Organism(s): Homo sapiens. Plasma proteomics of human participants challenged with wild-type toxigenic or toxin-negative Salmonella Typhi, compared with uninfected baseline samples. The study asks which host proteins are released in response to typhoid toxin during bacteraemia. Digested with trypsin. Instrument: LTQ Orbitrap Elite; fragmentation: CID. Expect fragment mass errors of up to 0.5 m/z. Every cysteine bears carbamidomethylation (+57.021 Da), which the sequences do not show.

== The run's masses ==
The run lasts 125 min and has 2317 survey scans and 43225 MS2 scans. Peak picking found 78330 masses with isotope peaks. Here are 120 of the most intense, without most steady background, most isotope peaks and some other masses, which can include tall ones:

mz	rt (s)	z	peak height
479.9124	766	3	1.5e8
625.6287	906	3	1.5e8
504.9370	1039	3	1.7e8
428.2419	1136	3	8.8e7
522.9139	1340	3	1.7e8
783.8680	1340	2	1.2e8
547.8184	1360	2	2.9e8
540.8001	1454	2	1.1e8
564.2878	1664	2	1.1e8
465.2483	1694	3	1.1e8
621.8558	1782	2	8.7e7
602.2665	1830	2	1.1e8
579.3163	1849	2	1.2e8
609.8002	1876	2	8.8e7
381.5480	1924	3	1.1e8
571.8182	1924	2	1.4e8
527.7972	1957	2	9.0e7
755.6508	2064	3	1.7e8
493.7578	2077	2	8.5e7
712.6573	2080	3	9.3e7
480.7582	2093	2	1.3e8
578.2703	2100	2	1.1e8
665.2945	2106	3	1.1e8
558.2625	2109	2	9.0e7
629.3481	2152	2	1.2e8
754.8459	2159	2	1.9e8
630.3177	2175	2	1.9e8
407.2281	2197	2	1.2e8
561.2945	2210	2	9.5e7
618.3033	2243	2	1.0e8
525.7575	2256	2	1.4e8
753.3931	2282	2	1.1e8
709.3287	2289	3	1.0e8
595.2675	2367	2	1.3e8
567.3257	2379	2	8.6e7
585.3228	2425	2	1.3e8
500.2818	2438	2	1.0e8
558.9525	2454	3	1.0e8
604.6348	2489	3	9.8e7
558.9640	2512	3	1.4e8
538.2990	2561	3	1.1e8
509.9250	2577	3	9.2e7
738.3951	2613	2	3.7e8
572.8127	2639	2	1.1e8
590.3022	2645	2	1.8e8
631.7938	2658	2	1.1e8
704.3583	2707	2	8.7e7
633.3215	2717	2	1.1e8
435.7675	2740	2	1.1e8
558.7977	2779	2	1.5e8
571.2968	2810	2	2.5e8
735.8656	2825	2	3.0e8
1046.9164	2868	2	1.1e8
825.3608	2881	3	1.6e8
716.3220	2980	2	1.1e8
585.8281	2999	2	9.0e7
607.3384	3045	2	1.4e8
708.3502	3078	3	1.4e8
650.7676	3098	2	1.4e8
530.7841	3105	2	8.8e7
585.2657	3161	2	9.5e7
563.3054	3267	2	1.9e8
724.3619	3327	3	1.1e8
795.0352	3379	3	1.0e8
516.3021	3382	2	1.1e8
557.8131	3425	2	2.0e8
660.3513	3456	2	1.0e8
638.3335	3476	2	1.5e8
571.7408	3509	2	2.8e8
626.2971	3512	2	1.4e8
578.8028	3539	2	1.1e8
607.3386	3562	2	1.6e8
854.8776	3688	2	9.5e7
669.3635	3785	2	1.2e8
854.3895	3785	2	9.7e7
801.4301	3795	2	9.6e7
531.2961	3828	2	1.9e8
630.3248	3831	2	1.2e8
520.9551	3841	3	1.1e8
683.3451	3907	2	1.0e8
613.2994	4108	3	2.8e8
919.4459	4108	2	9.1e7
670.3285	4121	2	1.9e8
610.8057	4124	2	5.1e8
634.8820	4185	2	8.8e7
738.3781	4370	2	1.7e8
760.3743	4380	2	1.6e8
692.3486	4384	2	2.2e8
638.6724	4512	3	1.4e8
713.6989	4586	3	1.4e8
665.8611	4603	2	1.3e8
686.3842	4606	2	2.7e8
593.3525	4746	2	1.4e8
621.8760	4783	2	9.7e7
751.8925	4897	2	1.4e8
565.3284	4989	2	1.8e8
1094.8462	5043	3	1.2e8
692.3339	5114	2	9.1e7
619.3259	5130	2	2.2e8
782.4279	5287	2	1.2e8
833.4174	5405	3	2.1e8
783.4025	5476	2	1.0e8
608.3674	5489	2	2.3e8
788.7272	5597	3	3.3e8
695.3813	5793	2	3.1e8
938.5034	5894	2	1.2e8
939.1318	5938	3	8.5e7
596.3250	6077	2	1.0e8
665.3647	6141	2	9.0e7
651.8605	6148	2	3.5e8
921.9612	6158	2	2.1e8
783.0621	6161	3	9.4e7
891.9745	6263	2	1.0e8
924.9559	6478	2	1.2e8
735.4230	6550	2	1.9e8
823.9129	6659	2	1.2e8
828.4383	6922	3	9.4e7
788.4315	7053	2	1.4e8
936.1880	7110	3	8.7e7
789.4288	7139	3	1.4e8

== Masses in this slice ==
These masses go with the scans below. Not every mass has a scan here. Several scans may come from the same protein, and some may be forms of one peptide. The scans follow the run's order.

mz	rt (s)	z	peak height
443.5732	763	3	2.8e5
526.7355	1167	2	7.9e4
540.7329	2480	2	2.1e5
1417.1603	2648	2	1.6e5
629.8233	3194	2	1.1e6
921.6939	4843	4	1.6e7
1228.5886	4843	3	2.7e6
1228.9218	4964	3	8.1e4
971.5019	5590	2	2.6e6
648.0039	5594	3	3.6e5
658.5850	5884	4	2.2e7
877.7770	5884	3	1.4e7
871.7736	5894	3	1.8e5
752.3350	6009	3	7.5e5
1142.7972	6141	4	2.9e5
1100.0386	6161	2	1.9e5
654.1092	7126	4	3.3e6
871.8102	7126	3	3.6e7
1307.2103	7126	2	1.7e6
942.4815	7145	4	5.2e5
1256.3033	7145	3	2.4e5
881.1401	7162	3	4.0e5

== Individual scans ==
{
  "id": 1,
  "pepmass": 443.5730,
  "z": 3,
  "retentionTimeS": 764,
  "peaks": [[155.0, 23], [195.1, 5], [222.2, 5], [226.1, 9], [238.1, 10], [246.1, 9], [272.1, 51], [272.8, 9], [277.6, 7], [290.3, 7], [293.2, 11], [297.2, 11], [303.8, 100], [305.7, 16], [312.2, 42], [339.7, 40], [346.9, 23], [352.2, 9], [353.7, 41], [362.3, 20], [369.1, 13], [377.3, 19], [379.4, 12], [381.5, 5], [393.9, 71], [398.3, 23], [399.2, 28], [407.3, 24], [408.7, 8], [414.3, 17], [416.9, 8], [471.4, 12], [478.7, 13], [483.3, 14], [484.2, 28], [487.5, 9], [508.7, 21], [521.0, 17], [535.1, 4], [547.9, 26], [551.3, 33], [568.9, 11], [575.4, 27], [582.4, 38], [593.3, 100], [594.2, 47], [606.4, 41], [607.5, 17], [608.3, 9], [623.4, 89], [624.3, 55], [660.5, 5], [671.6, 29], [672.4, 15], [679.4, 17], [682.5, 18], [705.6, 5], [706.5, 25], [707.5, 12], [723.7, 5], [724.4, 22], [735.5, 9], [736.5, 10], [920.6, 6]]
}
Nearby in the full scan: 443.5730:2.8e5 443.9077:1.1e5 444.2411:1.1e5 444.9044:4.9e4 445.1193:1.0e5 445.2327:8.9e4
Possible sequences:
1) SRSFDLLTPHR	80%
2) other	20%
Ion assignments:
226.1,b2-H2O+
297.2,b5++
312.2,y2+
353.7,b6++
369.1,y6++
568.9,b10-H2O++
593.3,b5+
594.2,b5+ isotope
623.4,y5+
706.5,b6+
707.5,b6+ isotope
736.5,y6+
920.6,b8+

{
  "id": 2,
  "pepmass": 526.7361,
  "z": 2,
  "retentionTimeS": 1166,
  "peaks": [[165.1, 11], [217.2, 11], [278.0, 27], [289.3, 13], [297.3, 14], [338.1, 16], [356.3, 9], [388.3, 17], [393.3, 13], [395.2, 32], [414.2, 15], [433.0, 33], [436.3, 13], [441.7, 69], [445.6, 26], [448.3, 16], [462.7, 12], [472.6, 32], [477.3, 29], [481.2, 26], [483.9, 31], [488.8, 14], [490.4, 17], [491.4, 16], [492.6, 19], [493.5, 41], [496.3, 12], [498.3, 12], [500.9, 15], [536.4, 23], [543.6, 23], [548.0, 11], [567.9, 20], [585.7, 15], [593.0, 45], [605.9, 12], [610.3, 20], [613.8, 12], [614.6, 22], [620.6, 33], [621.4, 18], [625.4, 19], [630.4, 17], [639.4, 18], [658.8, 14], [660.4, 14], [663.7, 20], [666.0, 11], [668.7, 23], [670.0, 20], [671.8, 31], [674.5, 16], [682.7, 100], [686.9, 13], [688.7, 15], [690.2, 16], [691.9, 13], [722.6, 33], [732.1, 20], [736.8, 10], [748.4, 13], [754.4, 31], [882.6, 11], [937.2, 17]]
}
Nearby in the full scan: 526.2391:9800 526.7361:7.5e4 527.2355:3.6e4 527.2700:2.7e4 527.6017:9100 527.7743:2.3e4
Possible sequences:
1) GLQDEDGYR	99%
Ion assignments:
338.1,y2+
395.2,y3+
414.2,b4+
441.7,y7++
498.3,y8++
639.4,y5+
754.4,y6+
882.6,y7+

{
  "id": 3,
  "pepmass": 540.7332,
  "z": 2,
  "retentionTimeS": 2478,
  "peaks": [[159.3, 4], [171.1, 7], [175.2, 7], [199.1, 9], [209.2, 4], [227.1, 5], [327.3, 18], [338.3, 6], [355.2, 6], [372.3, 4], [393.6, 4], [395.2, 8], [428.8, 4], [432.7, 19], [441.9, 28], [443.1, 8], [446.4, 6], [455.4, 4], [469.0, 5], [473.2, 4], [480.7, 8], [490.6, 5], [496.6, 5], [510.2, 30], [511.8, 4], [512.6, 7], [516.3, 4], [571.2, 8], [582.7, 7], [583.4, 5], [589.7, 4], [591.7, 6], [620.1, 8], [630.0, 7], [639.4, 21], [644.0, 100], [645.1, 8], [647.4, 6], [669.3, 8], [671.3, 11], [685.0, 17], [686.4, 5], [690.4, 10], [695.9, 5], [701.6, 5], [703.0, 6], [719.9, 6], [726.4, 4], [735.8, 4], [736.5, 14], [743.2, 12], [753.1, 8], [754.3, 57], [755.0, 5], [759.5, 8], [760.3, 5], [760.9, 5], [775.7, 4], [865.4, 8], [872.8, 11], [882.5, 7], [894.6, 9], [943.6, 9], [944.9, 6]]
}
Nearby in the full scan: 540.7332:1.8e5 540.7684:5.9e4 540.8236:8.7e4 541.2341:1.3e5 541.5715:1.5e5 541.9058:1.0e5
Compared with scan 2, the neutral mass is about 27.99 Da heavier. Recurring here: scan 2's y2+, y3+, y5+, y6+, y7+ and y7++.
Possible sequences:
1) [Formyl]-GLQDEDGYR	90%
Ion assignments:
171.1,a2+
175.2,y1+
199.1,b2+
327.3,b3+
338.3,y2+
395.2,y3+
432.7,y7-H2O++
441.9,y7++
510.2,y4+
571.2,b5+
639.4,y5+
669.3,b6-NH3+
686.4,b6+
743.2,b7+
754.3,y6+
882.5,y7+

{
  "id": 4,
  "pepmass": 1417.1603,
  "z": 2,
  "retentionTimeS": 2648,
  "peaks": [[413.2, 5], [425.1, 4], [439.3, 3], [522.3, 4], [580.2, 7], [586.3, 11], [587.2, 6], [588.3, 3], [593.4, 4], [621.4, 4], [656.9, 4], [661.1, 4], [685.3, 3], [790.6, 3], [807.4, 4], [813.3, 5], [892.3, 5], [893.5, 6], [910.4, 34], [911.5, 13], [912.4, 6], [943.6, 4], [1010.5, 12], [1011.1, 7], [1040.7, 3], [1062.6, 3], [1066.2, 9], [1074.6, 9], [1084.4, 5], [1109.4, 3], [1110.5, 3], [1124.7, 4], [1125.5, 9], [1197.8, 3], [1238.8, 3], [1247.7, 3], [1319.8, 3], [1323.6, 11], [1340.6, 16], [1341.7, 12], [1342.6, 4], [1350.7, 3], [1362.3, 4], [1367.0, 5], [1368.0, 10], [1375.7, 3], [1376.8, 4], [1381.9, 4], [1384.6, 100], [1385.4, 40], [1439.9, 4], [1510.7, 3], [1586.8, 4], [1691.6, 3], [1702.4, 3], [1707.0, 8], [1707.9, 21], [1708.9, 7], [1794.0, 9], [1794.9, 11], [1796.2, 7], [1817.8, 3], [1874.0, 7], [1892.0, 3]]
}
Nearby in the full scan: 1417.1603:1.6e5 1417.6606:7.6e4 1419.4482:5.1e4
Possible sequences:
1) QAQQMVQPQ[Deamidated]SPVAVSQSKPGCYDNGK	75%
2) QAQQMVQ[Deamidated]PQSPVAVSQSKPGCYDNGK	10%
Ion assignments for the leading candidate:
439.3,b4-NH3+
813.3,y7+
892.3,y8-H2O+
893.5,b8-H2O+
910.4,y8+
1010.5,y19++
1040.7,b9+
1074.6,y20++
1109.4,b10-H2O+
1110.5,b10-NH3+
1125.5,y10+
1323.6,b12+
1340.6,y12+
1341.7,y12+ isotope
1376.8,b13-H2O+
1439.9,y13+
1510.7,y14+
1707.0,y16+
1794.0,y17+
1794.9,y17+ isotope

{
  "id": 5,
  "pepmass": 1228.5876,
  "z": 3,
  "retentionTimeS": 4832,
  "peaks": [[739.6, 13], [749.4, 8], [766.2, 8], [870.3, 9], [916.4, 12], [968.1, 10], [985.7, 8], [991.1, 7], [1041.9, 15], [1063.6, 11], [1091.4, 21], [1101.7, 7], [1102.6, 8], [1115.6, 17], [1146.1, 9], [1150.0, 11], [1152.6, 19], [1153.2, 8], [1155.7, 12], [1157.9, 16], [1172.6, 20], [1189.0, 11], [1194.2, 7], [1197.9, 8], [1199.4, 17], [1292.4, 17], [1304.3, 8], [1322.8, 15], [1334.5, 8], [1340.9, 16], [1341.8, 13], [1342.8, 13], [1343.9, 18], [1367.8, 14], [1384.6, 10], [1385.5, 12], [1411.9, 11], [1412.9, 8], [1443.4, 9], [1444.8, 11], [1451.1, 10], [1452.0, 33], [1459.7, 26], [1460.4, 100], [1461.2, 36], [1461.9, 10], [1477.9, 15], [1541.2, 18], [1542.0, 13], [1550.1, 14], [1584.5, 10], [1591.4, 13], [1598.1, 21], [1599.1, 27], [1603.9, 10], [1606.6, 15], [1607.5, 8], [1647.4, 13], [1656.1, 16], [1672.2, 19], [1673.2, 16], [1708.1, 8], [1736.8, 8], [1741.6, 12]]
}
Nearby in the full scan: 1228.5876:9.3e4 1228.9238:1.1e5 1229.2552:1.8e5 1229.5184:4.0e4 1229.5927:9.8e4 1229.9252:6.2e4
Possible sequences:
1) NVQFNYPHTSVTDVTQNNFHNYFGGSEIVVAGK	99%
Ion assignments:
739.6,y14++
749.4,b6-NH3+
870.3,y16++
916.4,y10+ or b16++
991.1,y18++
1041.9,y19++
1063.6,y11+
1091.4,y20++
1101.7,b9+
1172.6,b20++
1199.4,y22++
1292.4,y24++
1322.8,y13-H2O+
1340.9,y13+
1341.8,y13+ isotope
1384.6,b23++
1459.7,y27++ or y14-H2O+
1477.9,y14+
1550.1,b27++
1656.1,b29++
1672.2,y30++

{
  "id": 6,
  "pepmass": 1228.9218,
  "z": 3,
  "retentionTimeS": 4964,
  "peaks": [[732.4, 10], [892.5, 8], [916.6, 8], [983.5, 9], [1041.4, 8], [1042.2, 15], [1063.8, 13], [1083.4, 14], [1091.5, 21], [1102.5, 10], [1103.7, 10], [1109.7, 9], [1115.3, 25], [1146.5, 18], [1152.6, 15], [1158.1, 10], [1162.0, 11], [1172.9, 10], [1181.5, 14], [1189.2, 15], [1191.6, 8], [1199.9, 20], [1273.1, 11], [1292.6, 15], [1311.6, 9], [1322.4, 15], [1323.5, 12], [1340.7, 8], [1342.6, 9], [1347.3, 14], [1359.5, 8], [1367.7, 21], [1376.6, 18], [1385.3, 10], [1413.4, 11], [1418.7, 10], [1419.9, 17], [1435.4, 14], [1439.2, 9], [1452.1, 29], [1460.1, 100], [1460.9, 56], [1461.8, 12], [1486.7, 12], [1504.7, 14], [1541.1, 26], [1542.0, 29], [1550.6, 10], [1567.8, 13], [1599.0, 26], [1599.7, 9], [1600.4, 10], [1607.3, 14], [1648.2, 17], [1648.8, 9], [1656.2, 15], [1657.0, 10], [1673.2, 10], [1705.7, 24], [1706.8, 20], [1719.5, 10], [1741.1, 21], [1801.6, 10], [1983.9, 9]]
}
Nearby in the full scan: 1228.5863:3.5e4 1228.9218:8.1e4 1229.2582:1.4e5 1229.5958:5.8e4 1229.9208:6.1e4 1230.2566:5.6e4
Possible sequences:
1) NVQFN[Deamidated]YPHTSVTDVTQNNFHNYFGGSEIVVAGK	35%
2) N[Deamidated]VQFNYPHTSVTDVTQNNFHNYFGGSEIVVAGK	25%
3) NVQFNYPHTSVTDVTQNN[Deamidated]FHNYFGGSEIVVAGK	10%
4) NVQFNYPHTSVTDVTQN[Deamidated]NFHNYFGGSEIVVAGK	10%
5) other	20%
Ion assignments for the leading candidate:
916.6,y10+
983.5,b8-H2O+
1041.4,y19++
1063.8,y11+
1091.5,y20++
1102.5,b9+
1158.1,y31+++
1292.6,y24++
1311.6,b22++
1340.7,y13+
1342.6,y25++
1385.3,b23++
1460.1,y27++
1486.7,b13-H2O+
1504.7,b13+
1541.1,y28++ or b27-H2O++
1550.6,b27++
1599.0,y29++
1656.2,b29++
1705.7,b30++

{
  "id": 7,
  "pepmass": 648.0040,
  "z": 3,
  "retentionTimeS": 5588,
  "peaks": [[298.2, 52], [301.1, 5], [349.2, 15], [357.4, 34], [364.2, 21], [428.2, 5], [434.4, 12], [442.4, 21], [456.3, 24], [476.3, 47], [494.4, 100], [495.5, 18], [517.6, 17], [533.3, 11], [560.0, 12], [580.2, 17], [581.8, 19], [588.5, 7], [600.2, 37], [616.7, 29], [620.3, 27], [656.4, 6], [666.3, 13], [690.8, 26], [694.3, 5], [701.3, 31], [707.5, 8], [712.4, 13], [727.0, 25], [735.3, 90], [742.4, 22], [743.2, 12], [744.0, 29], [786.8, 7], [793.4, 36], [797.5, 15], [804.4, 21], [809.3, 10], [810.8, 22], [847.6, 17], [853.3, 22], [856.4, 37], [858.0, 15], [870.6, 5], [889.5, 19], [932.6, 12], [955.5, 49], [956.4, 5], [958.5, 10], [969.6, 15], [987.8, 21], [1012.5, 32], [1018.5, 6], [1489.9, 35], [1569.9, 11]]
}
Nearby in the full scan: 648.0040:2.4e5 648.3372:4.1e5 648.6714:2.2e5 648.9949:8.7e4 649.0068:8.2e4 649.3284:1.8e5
Possible sequences:
1) [Formyl]-TCPKPDDLPFSTVVPLK	85%
2) other	15%
Ion assignments:
357.4,y3+
364.2,b6++
456.3,y4+
494.4,y9++
600.2,b10++
656.4,y6+
666.3,y12++
694.3,b12++
744.0,b13++
793.4,b14++
889.5,b16-H2O++
955.5,b8+
956.4,b8+ isotope
969.6,y9-H2O+
987.8,y9+

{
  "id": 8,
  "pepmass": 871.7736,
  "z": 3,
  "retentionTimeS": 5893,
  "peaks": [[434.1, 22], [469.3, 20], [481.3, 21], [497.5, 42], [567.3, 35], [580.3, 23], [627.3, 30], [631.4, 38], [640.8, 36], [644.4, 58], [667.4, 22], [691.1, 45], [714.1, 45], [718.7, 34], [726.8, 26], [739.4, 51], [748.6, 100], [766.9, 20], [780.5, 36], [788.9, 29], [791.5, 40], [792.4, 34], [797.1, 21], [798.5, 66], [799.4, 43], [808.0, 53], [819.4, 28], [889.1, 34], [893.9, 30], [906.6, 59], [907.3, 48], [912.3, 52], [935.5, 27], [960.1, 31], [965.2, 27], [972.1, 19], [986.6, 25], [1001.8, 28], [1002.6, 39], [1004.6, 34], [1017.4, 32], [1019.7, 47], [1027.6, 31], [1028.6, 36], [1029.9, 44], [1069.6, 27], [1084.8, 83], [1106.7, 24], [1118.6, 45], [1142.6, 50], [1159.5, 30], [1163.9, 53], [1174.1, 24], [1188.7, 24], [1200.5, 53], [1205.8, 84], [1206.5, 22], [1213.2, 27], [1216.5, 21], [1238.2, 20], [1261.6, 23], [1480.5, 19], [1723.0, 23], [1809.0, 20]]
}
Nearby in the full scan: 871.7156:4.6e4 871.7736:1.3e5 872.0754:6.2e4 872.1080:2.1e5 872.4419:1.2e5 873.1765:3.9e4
Possible sequences:
1) TILDDLRAED[Dehydrated]HFSVIDFNQNIR	55%
2) other	45%
Ion assignments:
497.5,y12+++
631.4,b11++
644.4,y5+
748.6,b13++
791.5,y6+
893.9,y15++
906.6,y7+
912.3,b16++
972.1,y16++
1019.7,y8+
1027.6,b9+
1028.6,y17++
1106.7,b19++ or b10-H2O+
1118.6,y9+
1163.9,b20++
1188.7,y10-NH3+
1200.5,y20++
1205.8,y10+
1261.6,b11+

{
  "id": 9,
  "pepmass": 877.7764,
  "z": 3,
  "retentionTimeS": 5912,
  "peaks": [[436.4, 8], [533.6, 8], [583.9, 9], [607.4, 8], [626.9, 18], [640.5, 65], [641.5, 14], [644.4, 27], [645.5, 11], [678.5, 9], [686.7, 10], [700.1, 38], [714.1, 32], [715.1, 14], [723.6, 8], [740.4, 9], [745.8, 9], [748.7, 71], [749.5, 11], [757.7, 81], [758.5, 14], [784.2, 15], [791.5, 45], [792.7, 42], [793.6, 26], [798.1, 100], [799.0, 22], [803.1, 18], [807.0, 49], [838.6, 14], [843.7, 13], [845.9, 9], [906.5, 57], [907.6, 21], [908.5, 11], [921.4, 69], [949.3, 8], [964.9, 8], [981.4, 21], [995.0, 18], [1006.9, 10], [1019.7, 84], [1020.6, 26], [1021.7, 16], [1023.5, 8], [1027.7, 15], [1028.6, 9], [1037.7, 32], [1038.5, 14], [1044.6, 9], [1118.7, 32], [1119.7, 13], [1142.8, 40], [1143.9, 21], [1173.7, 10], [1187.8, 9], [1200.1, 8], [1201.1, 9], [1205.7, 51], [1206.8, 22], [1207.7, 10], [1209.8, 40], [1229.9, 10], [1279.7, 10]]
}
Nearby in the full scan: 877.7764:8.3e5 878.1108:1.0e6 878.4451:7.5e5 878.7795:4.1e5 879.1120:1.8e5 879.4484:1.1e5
Possible sequences:
1) TILDDLRAEDHFSVIDFNQNIR	99%
Ion assignments:
640.5,b11++
644.4,y5+
645.5,y5+ isotope
714.1,b12++
748.7,b13-H2O++
757.7,b13++
791.5,y6+
798.1,b14-H2O++
803.1,y13++
807.0,b14++
906.5,y7+
907.6,y7+ isotope
921.4,b16++
1019.7,y8+
1020.6,y8+ isotope
1027.7,b9+
1028.6,b9+ isotope
1037.7,y17++
1118.7,y9+
1119.7,y9+ isotope
1142.8,b10+
1143.9,b10+ isotope
1205.7,y10+
1206.8,y10+ isotope
1279.7,b11+

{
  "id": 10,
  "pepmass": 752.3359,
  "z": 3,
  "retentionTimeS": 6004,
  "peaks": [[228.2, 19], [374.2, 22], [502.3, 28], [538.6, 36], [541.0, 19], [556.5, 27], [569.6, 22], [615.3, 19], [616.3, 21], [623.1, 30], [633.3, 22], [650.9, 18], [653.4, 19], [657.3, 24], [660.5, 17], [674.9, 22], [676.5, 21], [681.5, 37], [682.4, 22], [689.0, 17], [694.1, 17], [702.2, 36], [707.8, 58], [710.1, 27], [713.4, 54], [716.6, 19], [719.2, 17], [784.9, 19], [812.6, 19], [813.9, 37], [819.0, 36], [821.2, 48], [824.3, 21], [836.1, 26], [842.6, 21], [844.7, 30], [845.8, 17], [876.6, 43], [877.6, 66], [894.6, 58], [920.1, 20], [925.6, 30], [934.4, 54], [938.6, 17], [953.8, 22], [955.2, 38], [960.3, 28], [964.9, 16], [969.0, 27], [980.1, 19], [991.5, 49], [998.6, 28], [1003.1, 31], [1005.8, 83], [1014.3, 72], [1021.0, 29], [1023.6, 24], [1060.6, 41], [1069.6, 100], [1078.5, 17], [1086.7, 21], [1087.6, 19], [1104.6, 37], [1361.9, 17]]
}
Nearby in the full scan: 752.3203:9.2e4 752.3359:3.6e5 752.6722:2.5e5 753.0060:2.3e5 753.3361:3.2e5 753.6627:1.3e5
Possible sequences:
1) AACAQLNDFLQEYGT[Dehydrated]QGCQV	25%
2) other	75%
Ion assignments:
228.2,y2-H2O+
374.2,b4+
502.3,b5+
615.3,b6+
681.5,b12++
844.7,b8+
845.8,b8+ isotope
894.6,y8+
925.6,b17++
991.5,b9+
1005.8,b18++
1023.6,y9+
1060.6,b19-H2O++
1069.6,b19++
1086.7,b10-H2O+
1104.6,b10+
1361.9,b12+

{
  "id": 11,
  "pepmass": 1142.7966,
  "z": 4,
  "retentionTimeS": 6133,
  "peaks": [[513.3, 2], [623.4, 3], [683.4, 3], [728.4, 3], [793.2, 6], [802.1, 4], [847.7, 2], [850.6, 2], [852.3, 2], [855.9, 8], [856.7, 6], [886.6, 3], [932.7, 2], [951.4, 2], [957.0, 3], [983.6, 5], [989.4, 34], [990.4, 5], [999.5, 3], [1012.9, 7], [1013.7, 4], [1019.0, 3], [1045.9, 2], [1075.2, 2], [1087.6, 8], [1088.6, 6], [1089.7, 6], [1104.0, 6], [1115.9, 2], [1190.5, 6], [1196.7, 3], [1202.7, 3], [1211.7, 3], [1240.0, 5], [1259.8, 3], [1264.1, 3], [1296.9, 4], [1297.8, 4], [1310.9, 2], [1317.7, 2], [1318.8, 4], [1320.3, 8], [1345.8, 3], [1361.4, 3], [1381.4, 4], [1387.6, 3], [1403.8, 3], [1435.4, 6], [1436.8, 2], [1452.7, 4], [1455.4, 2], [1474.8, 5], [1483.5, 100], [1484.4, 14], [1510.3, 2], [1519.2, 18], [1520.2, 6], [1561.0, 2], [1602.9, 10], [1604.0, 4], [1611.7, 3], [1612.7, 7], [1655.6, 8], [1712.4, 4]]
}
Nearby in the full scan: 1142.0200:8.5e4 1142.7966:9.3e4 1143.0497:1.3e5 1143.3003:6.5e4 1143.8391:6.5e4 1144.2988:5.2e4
Possible sequences:
1) KTGQEALSQTTISWAPFQ[Deamidated]DTSEYIISCHPVGTDEEPLQFR	40%
2) KTGQEALSQTTISWAPFQDTSEYIISCHPVGTDEEPLQFR selected as M+1	30%
3) other	30%
Ion assignments for the leading candidate:
728.4,b7+
886.6,y15++
989.4,y25+++
1087.6,b20-H2O++ or b29-H2O+++
1345.8,b13+
1387.6,y12+
1435.4,y24++
1483.5,y25++
1519.2,y26++
1602.9,b15+
1604.0,b15+ isotope
1712.4,y29++

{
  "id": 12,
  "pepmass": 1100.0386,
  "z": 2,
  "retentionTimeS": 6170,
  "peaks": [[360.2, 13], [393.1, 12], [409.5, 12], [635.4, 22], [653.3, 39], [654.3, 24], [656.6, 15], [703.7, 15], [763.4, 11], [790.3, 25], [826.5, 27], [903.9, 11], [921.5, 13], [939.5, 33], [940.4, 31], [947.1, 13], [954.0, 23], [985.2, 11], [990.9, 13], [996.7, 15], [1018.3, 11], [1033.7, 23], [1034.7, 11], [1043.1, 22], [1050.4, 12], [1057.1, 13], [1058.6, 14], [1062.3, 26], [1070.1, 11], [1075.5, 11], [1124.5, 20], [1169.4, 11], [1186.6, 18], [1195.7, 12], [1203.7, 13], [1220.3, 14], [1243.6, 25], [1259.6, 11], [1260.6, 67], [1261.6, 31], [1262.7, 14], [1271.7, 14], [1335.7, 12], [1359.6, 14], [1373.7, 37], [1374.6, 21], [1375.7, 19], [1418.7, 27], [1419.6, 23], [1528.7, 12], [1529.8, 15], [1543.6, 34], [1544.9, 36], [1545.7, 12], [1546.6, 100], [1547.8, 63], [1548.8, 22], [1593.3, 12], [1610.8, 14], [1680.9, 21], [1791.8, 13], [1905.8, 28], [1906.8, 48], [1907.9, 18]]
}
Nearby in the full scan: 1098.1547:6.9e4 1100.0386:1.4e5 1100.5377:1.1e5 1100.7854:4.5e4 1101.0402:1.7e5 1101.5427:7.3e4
Possible sequences:
1) MSAQTHGLLGQFFQPFDFK	99%
Ion assignments:
635.4,y5-H2O+
653.3,y5+
763.4,y6-H2O+ or y13-H2O++
826.5,b8+
939.5,b9+
990.9,y17++
1075.5,y8+
1124.5,b11+
1186.6,y9-NH3+
1243.6,y10-NH3+ or a12+
1260.6,y10+
1261.6,y10+ isotope
1271.7,b12+
1373.7,y11+
1374.6,y11+ isotope
1418.7,b13+
1419.6,b13+ isotope
1528.7,b14-H2O+
1529.8,b14-NH3+
1546.6,b14+
1547.8,b14+ isotope
1680.9,y14+
1905.8,b17+

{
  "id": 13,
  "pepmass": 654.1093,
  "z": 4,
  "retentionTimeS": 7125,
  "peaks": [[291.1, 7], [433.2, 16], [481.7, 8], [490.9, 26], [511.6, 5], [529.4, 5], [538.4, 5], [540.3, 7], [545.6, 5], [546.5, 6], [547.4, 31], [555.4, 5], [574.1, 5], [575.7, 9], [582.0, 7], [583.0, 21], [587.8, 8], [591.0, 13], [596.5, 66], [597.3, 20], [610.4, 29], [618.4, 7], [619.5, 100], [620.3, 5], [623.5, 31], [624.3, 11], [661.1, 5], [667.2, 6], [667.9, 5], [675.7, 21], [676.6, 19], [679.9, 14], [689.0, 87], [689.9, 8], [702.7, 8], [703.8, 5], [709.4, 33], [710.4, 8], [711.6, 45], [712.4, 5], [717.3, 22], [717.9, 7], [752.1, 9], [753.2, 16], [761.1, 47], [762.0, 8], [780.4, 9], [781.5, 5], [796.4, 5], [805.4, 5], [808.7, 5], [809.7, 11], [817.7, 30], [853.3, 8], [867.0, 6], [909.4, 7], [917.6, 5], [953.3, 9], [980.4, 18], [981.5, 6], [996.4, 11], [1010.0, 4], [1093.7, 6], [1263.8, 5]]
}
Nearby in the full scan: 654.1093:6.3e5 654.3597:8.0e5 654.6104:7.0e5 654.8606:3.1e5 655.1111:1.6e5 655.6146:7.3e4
Possible sequences:
1) LHLETDSLALVALGALDTALYAAGSK	99%
Ion assignments:
291.1,y3+
433.2,y5+
490.9,b9++
547.4,b10++
555.4,y11++
591.0,y12++
610.4,y13-H2O++
619.5,y13++
675.7,y14++
679.9,b13-H2O++
689.0,b13++
709.4,y7+ or b6+
711.6,y15++
717.3,b14++
752.1,y16-H2O++
753.2,b15++
761.1,y16++
780.4,y8+
781.5,y8+ isotope
796.4,b7+
809.7,b16++
817.7,y17++
853.3,y18++
867.0,b17++
909.4,b8+
917.6,b18++
953.3,y20++ or b19++
980.4,b9+
981.5,b9+ isotope
996.4,y10+
1093.7,b10+
1263.8,b12+

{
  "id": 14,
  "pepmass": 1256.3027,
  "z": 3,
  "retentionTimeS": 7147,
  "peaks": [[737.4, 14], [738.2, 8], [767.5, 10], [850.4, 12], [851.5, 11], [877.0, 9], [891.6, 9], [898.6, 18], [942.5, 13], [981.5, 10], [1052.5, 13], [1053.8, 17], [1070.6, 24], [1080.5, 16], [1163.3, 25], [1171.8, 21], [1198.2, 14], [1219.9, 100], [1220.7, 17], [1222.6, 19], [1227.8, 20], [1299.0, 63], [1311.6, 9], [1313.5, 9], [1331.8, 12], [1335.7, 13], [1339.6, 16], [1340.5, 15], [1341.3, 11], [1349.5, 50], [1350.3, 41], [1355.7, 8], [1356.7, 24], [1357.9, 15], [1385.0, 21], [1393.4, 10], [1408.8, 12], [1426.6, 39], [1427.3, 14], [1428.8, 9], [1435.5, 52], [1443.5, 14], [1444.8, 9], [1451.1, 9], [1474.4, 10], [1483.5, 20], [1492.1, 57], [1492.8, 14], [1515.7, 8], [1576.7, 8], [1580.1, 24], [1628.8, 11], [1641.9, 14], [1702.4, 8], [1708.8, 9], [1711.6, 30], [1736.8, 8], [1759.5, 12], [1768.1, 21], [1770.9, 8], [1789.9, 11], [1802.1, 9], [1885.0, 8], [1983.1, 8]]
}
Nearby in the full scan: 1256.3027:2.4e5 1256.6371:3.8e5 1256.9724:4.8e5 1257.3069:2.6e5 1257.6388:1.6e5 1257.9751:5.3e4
Possible sequences:
1) LDQIESVITATSANTQLVLETLAQM[Oxidation]DDLQDFLSK	90%
Ion assignments:
737.4,y6+
738.2,y6+ isotope
767.5,b7-H2O+
850.4,y7+
898.6,b8+
981.5,b9-H2O+
1070.6,b10+
1080.5,y9+
1219.9,y21++
1227.8,y10+
1299.0,y23++
1349.5,y24++
1355.7,y11+
1385.0,y25++
1426.6,y12+
1435.5,y26++
1492.1,y27++
1580.1,b29++
1802.1,b33-H2O++
1885.0,b18+

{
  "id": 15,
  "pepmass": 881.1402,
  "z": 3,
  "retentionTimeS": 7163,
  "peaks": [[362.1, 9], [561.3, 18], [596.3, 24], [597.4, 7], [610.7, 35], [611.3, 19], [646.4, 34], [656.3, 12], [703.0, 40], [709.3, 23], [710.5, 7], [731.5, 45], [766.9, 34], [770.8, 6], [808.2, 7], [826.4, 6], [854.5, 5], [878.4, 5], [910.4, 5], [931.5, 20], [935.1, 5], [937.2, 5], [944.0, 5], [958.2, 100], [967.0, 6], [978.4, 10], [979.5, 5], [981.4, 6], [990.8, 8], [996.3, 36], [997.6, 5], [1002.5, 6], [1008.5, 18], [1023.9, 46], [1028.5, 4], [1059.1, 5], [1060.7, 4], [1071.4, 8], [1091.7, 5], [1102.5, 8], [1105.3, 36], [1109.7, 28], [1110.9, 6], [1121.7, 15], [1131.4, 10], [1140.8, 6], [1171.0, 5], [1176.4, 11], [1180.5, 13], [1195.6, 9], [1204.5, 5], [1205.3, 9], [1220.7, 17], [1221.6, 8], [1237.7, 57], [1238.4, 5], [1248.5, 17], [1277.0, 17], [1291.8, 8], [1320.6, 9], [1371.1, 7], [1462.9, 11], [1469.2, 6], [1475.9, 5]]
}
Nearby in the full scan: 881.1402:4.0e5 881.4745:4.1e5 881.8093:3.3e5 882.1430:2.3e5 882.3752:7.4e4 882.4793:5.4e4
Relative to scan 13, this peptide measures about 27.99 Da heavier. The peaks in common include that scan's y10+. Moved by the same mass, divided by the ion's charge: scan 13's b9+ to 1008.5, b10+ to 1121.7, b10++ to 561.3, b12+ to 1291.8, b13++ to 703.0.
Possible sequences:
1) [Formyl]-LHLETDSLALVALGALDTALYAAGSK	75%
2) LHLETDS[Formyl]LALVALGALDTALYAAGSK	5%
3) LHLET[Formyl]DSLALVALGALDTALYAAGSK	5%
Ion assignments for the leading candidate:
362.1,y4+
561.3,b10++
596.3,y6+
597.4,y6+ isotope
610.7,b11++ or y13-H2O++
646.4,b12++
703.0,b13++
709.3,y7+
710.5,y7+ isotope
731.5,b14++
766.9,b15++
931.5,b18++
944.0,y20-H2O++
958.2,b19-H2O++
967.0,b19++
978.4,y10-H2O+
996.3,y10+
1008.5,b9+
1023.9,b20++
1091.7,y11-H2O+
1105.3,b21++
1109.7,y11+
1121.7,b10+
1140.8,b22++
1176.4,b23++
1180.5,y12+
1195.6,b24-H2O++
1220.7,b11+
1221.6,b11+ isotope
1237.7,y13+
1248.5,b25++
1291.8,b12+

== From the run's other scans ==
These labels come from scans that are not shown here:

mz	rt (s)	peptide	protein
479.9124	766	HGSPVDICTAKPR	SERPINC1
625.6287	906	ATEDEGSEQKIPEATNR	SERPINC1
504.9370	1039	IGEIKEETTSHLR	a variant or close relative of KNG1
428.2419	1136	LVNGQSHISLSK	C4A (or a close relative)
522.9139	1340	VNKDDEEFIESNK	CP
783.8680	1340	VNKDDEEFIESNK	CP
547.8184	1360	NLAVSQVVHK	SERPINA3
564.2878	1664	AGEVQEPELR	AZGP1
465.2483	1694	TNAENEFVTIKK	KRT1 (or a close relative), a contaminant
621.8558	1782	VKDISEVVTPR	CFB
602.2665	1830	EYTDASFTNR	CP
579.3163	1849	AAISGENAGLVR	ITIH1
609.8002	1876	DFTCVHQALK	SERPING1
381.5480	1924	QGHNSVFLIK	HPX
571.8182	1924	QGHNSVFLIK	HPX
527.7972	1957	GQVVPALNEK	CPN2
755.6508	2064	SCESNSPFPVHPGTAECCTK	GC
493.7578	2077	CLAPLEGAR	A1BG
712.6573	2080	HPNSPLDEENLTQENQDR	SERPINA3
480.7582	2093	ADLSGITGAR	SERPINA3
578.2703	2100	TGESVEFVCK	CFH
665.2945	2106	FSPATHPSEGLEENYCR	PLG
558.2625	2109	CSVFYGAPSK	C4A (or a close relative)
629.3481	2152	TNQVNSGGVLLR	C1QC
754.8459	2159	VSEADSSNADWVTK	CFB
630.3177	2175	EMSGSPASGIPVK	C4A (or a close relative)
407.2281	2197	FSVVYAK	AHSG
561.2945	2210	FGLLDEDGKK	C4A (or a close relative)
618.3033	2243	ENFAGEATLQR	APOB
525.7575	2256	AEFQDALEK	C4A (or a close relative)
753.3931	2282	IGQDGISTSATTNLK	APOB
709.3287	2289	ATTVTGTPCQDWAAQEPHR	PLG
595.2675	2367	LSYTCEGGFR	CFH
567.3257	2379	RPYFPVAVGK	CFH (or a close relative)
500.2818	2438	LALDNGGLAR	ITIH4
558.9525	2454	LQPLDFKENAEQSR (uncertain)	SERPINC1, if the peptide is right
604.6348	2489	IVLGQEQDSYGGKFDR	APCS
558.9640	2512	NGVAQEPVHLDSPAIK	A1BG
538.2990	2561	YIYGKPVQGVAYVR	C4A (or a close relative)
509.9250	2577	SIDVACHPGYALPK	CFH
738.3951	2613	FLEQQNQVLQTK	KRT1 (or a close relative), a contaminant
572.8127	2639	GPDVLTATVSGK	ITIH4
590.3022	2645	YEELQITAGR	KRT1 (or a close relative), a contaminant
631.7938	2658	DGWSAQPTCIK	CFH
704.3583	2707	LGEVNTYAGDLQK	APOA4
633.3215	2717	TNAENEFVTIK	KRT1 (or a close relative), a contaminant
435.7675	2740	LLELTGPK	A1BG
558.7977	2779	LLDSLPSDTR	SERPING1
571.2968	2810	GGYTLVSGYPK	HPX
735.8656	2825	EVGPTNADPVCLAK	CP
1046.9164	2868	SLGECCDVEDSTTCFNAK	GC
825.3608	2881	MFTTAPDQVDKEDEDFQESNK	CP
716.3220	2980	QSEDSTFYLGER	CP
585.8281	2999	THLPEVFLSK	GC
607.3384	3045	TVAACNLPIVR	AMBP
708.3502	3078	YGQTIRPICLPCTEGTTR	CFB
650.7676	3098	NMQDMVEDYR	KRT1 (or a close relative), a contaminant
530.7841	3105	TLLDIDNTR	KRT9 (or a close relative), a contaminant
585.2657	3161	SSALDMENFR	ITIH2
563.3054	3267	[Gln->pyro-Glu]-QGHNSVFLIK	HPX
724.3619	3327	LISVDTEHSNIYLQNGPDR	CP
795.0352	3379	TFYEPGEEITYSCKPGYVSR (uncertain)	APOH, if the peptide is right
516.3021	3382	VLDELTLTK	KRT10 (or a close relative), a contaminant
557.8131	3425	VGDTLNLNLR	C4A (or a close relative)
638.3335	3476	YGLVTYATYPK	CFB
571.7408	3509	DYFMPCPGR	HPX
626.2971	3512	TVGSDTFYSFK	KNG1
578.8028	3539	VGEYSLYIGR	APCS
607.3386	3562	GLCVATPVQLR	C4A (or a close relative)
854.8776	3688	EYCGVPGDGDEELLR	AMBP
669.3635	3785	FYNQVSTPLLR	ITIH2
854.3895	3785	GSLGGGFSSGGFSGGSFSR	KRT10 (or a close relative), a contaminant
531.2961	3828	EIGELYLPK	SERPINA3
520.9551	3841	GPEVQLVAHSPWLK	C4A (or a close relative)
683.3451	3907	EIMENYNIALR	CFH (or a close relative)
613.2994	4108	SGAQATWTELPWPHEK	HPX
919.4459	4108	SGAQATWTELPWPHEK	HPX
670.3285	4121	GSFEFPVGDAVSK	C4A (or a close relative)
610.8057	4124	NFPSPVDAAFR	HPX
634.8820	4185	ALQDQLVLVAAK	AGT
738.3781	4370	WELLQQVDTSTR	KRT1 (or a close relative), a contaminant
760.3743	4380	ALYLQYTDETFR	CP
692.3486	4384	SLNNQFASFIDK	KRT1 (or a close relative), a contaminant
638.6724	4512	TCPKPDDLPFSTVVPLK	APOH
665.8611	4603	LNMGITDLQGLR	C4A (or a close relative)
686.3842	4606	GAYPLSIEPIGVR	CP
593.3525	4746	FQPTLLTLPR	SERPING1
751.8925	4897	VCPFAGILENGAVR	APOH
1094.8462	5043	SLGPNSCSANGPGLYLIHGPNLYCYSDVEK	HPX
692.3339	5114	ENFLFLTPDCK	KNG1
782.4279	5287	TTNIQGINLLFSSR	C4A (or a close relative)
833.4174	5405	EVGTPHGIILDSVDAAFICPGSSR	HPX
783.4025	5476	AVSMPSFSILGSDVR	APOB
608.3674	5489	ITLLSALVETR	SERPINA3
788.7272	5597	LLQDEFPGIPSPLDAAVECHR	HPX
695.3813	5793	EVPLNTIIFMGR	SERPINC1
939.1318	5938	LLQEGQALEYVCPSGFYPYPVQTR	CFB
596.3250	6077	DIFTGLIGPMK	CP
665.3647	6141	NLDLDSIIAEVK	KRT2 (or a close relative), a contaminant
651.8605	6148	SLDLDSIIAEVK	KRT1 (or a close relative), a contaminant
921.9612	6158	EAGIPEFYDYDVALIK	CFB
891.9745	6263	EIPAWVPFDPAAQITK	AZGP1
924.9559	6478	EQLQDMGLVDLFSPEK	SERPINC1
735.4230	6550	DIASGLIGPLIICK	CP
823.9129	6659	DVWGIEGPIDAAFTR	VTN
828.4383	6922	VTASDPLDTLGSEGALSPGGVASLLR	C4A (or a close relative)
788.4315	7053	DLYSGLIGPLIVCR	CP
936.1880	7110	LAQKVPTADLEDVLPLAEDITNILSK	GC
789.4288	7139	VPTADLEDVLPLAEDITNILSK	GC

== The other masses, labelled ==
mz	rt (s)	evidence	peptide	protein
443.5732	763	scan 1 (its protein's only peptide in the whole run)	SRSFDLLTPHR (uncertain)	ARAP3, if the peptide is right (rests on one peptide)
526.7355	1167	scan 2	GLQDEDGYR	C4A (or a close relative)
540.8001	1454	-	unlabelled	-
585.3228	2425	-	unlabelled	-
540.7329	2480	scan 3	[Formyl]-GLQDEDGYR	C4A (or a close relative)
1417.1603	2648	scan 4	QAQQMVQPQ[Deamidated]SPVAVSQSKPGCYDNGK (site uncertain)	FN1
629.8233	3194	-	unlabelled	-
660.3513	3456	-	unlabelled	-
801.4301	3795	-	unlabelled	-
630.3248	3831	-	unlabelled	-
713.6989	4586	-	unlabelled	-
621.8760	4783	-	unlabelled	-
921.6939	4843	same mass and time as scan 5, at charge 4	NVQFNYPHTSVTDVTQNNFHNYFGGSEIVVAGK	ITIH2
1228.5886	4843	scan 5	NVQFNYPHTSVTDVTQNNFHNYFGGSEIVVAGK	ITIH2
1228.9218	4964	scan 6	NVQFN[Deamidated]YPHTSVTDVTQNNFHNYFGGSEIVVAGK (only a guess)	ITIH2, if the peptide is right
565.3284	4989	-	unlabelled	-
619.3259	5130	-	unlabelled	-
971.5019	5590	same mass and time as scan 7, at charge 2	[Formyl]-TCPKPDDLPFSTVVPLK	APOH
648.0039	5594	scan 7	[Formyl]-TCPKPDDLPFSTVVPLK	APOH
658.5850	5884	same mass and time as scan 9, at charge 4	TILDDLRAEDHFSVIDFNQNIR	ITIH2
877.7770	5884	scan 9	TILDDLRAEDHFSVIDFNQNIR	ITIH2
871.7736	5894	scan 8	TILDDLRAED[Dehydrated]HFSVIDFNQNIR (uncertain)	ITIH2, if the peptide is right
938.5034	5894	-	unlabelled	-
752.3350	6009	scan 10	AACAQLNDFLQEYGT[Dehydrated]QGCQV (only a guess)	C4A (or a close relative), if the peptide is right
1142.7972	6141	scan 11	KTGQEALSQTTISWAPFQ[Deamidated]DTSEYIISCHPVGTDEEPLQFR (only a guess)	a variant or close relative of FN1, if the peptide is right
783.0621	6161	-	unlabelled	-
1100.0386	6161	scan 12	MSAQTHGLLGQFFQPFDFK	ITIH3
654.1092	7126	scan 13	LHLETDSLALVALGALDTALYAAGSK	C4A (or a close relative)
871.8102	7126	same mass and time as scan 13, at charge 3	LHLETDSLALVALGALDTALYAAGSK	C4A (or a close relative)
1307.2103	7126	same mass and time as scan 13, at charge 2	LHLETDSLALVALGALDTALYAAGSK	C4A (or a close relative)
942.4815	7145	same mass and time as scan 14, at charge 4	LDQIESVITATSANTQLVLETLAQM[Oxidation]DDLQDFLSK	ITIH2
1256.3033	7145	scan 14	LDQIESVITATSANTQLVLETLAQM[Oxidation]DDLQDFLSK	ITIH2
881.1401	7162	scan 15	[Formyl]-LHLETDSLALVALGALDTALYAAGSK (site uncertain)	C4A (or a close relative)

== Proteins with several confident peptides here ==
- Scans 2, 3, 13 and 15: 2 peptides of Complement C4-A (C4A, P0C0L4). These scans cover residues 589-614 and 1605-1613 of its 1744 residues. Each could also come from a close relative. Scan 10 may belong here too.
- Scans 5, 9 and 14: 3 peptides of Inter-alpha-trypsin inhibitor heavy chain H2 (ITIH2, P19823). These scans cover residues 335-356, 500-532 and 538-571 of its 946 residues. Scans 6 and 8 may belong here too.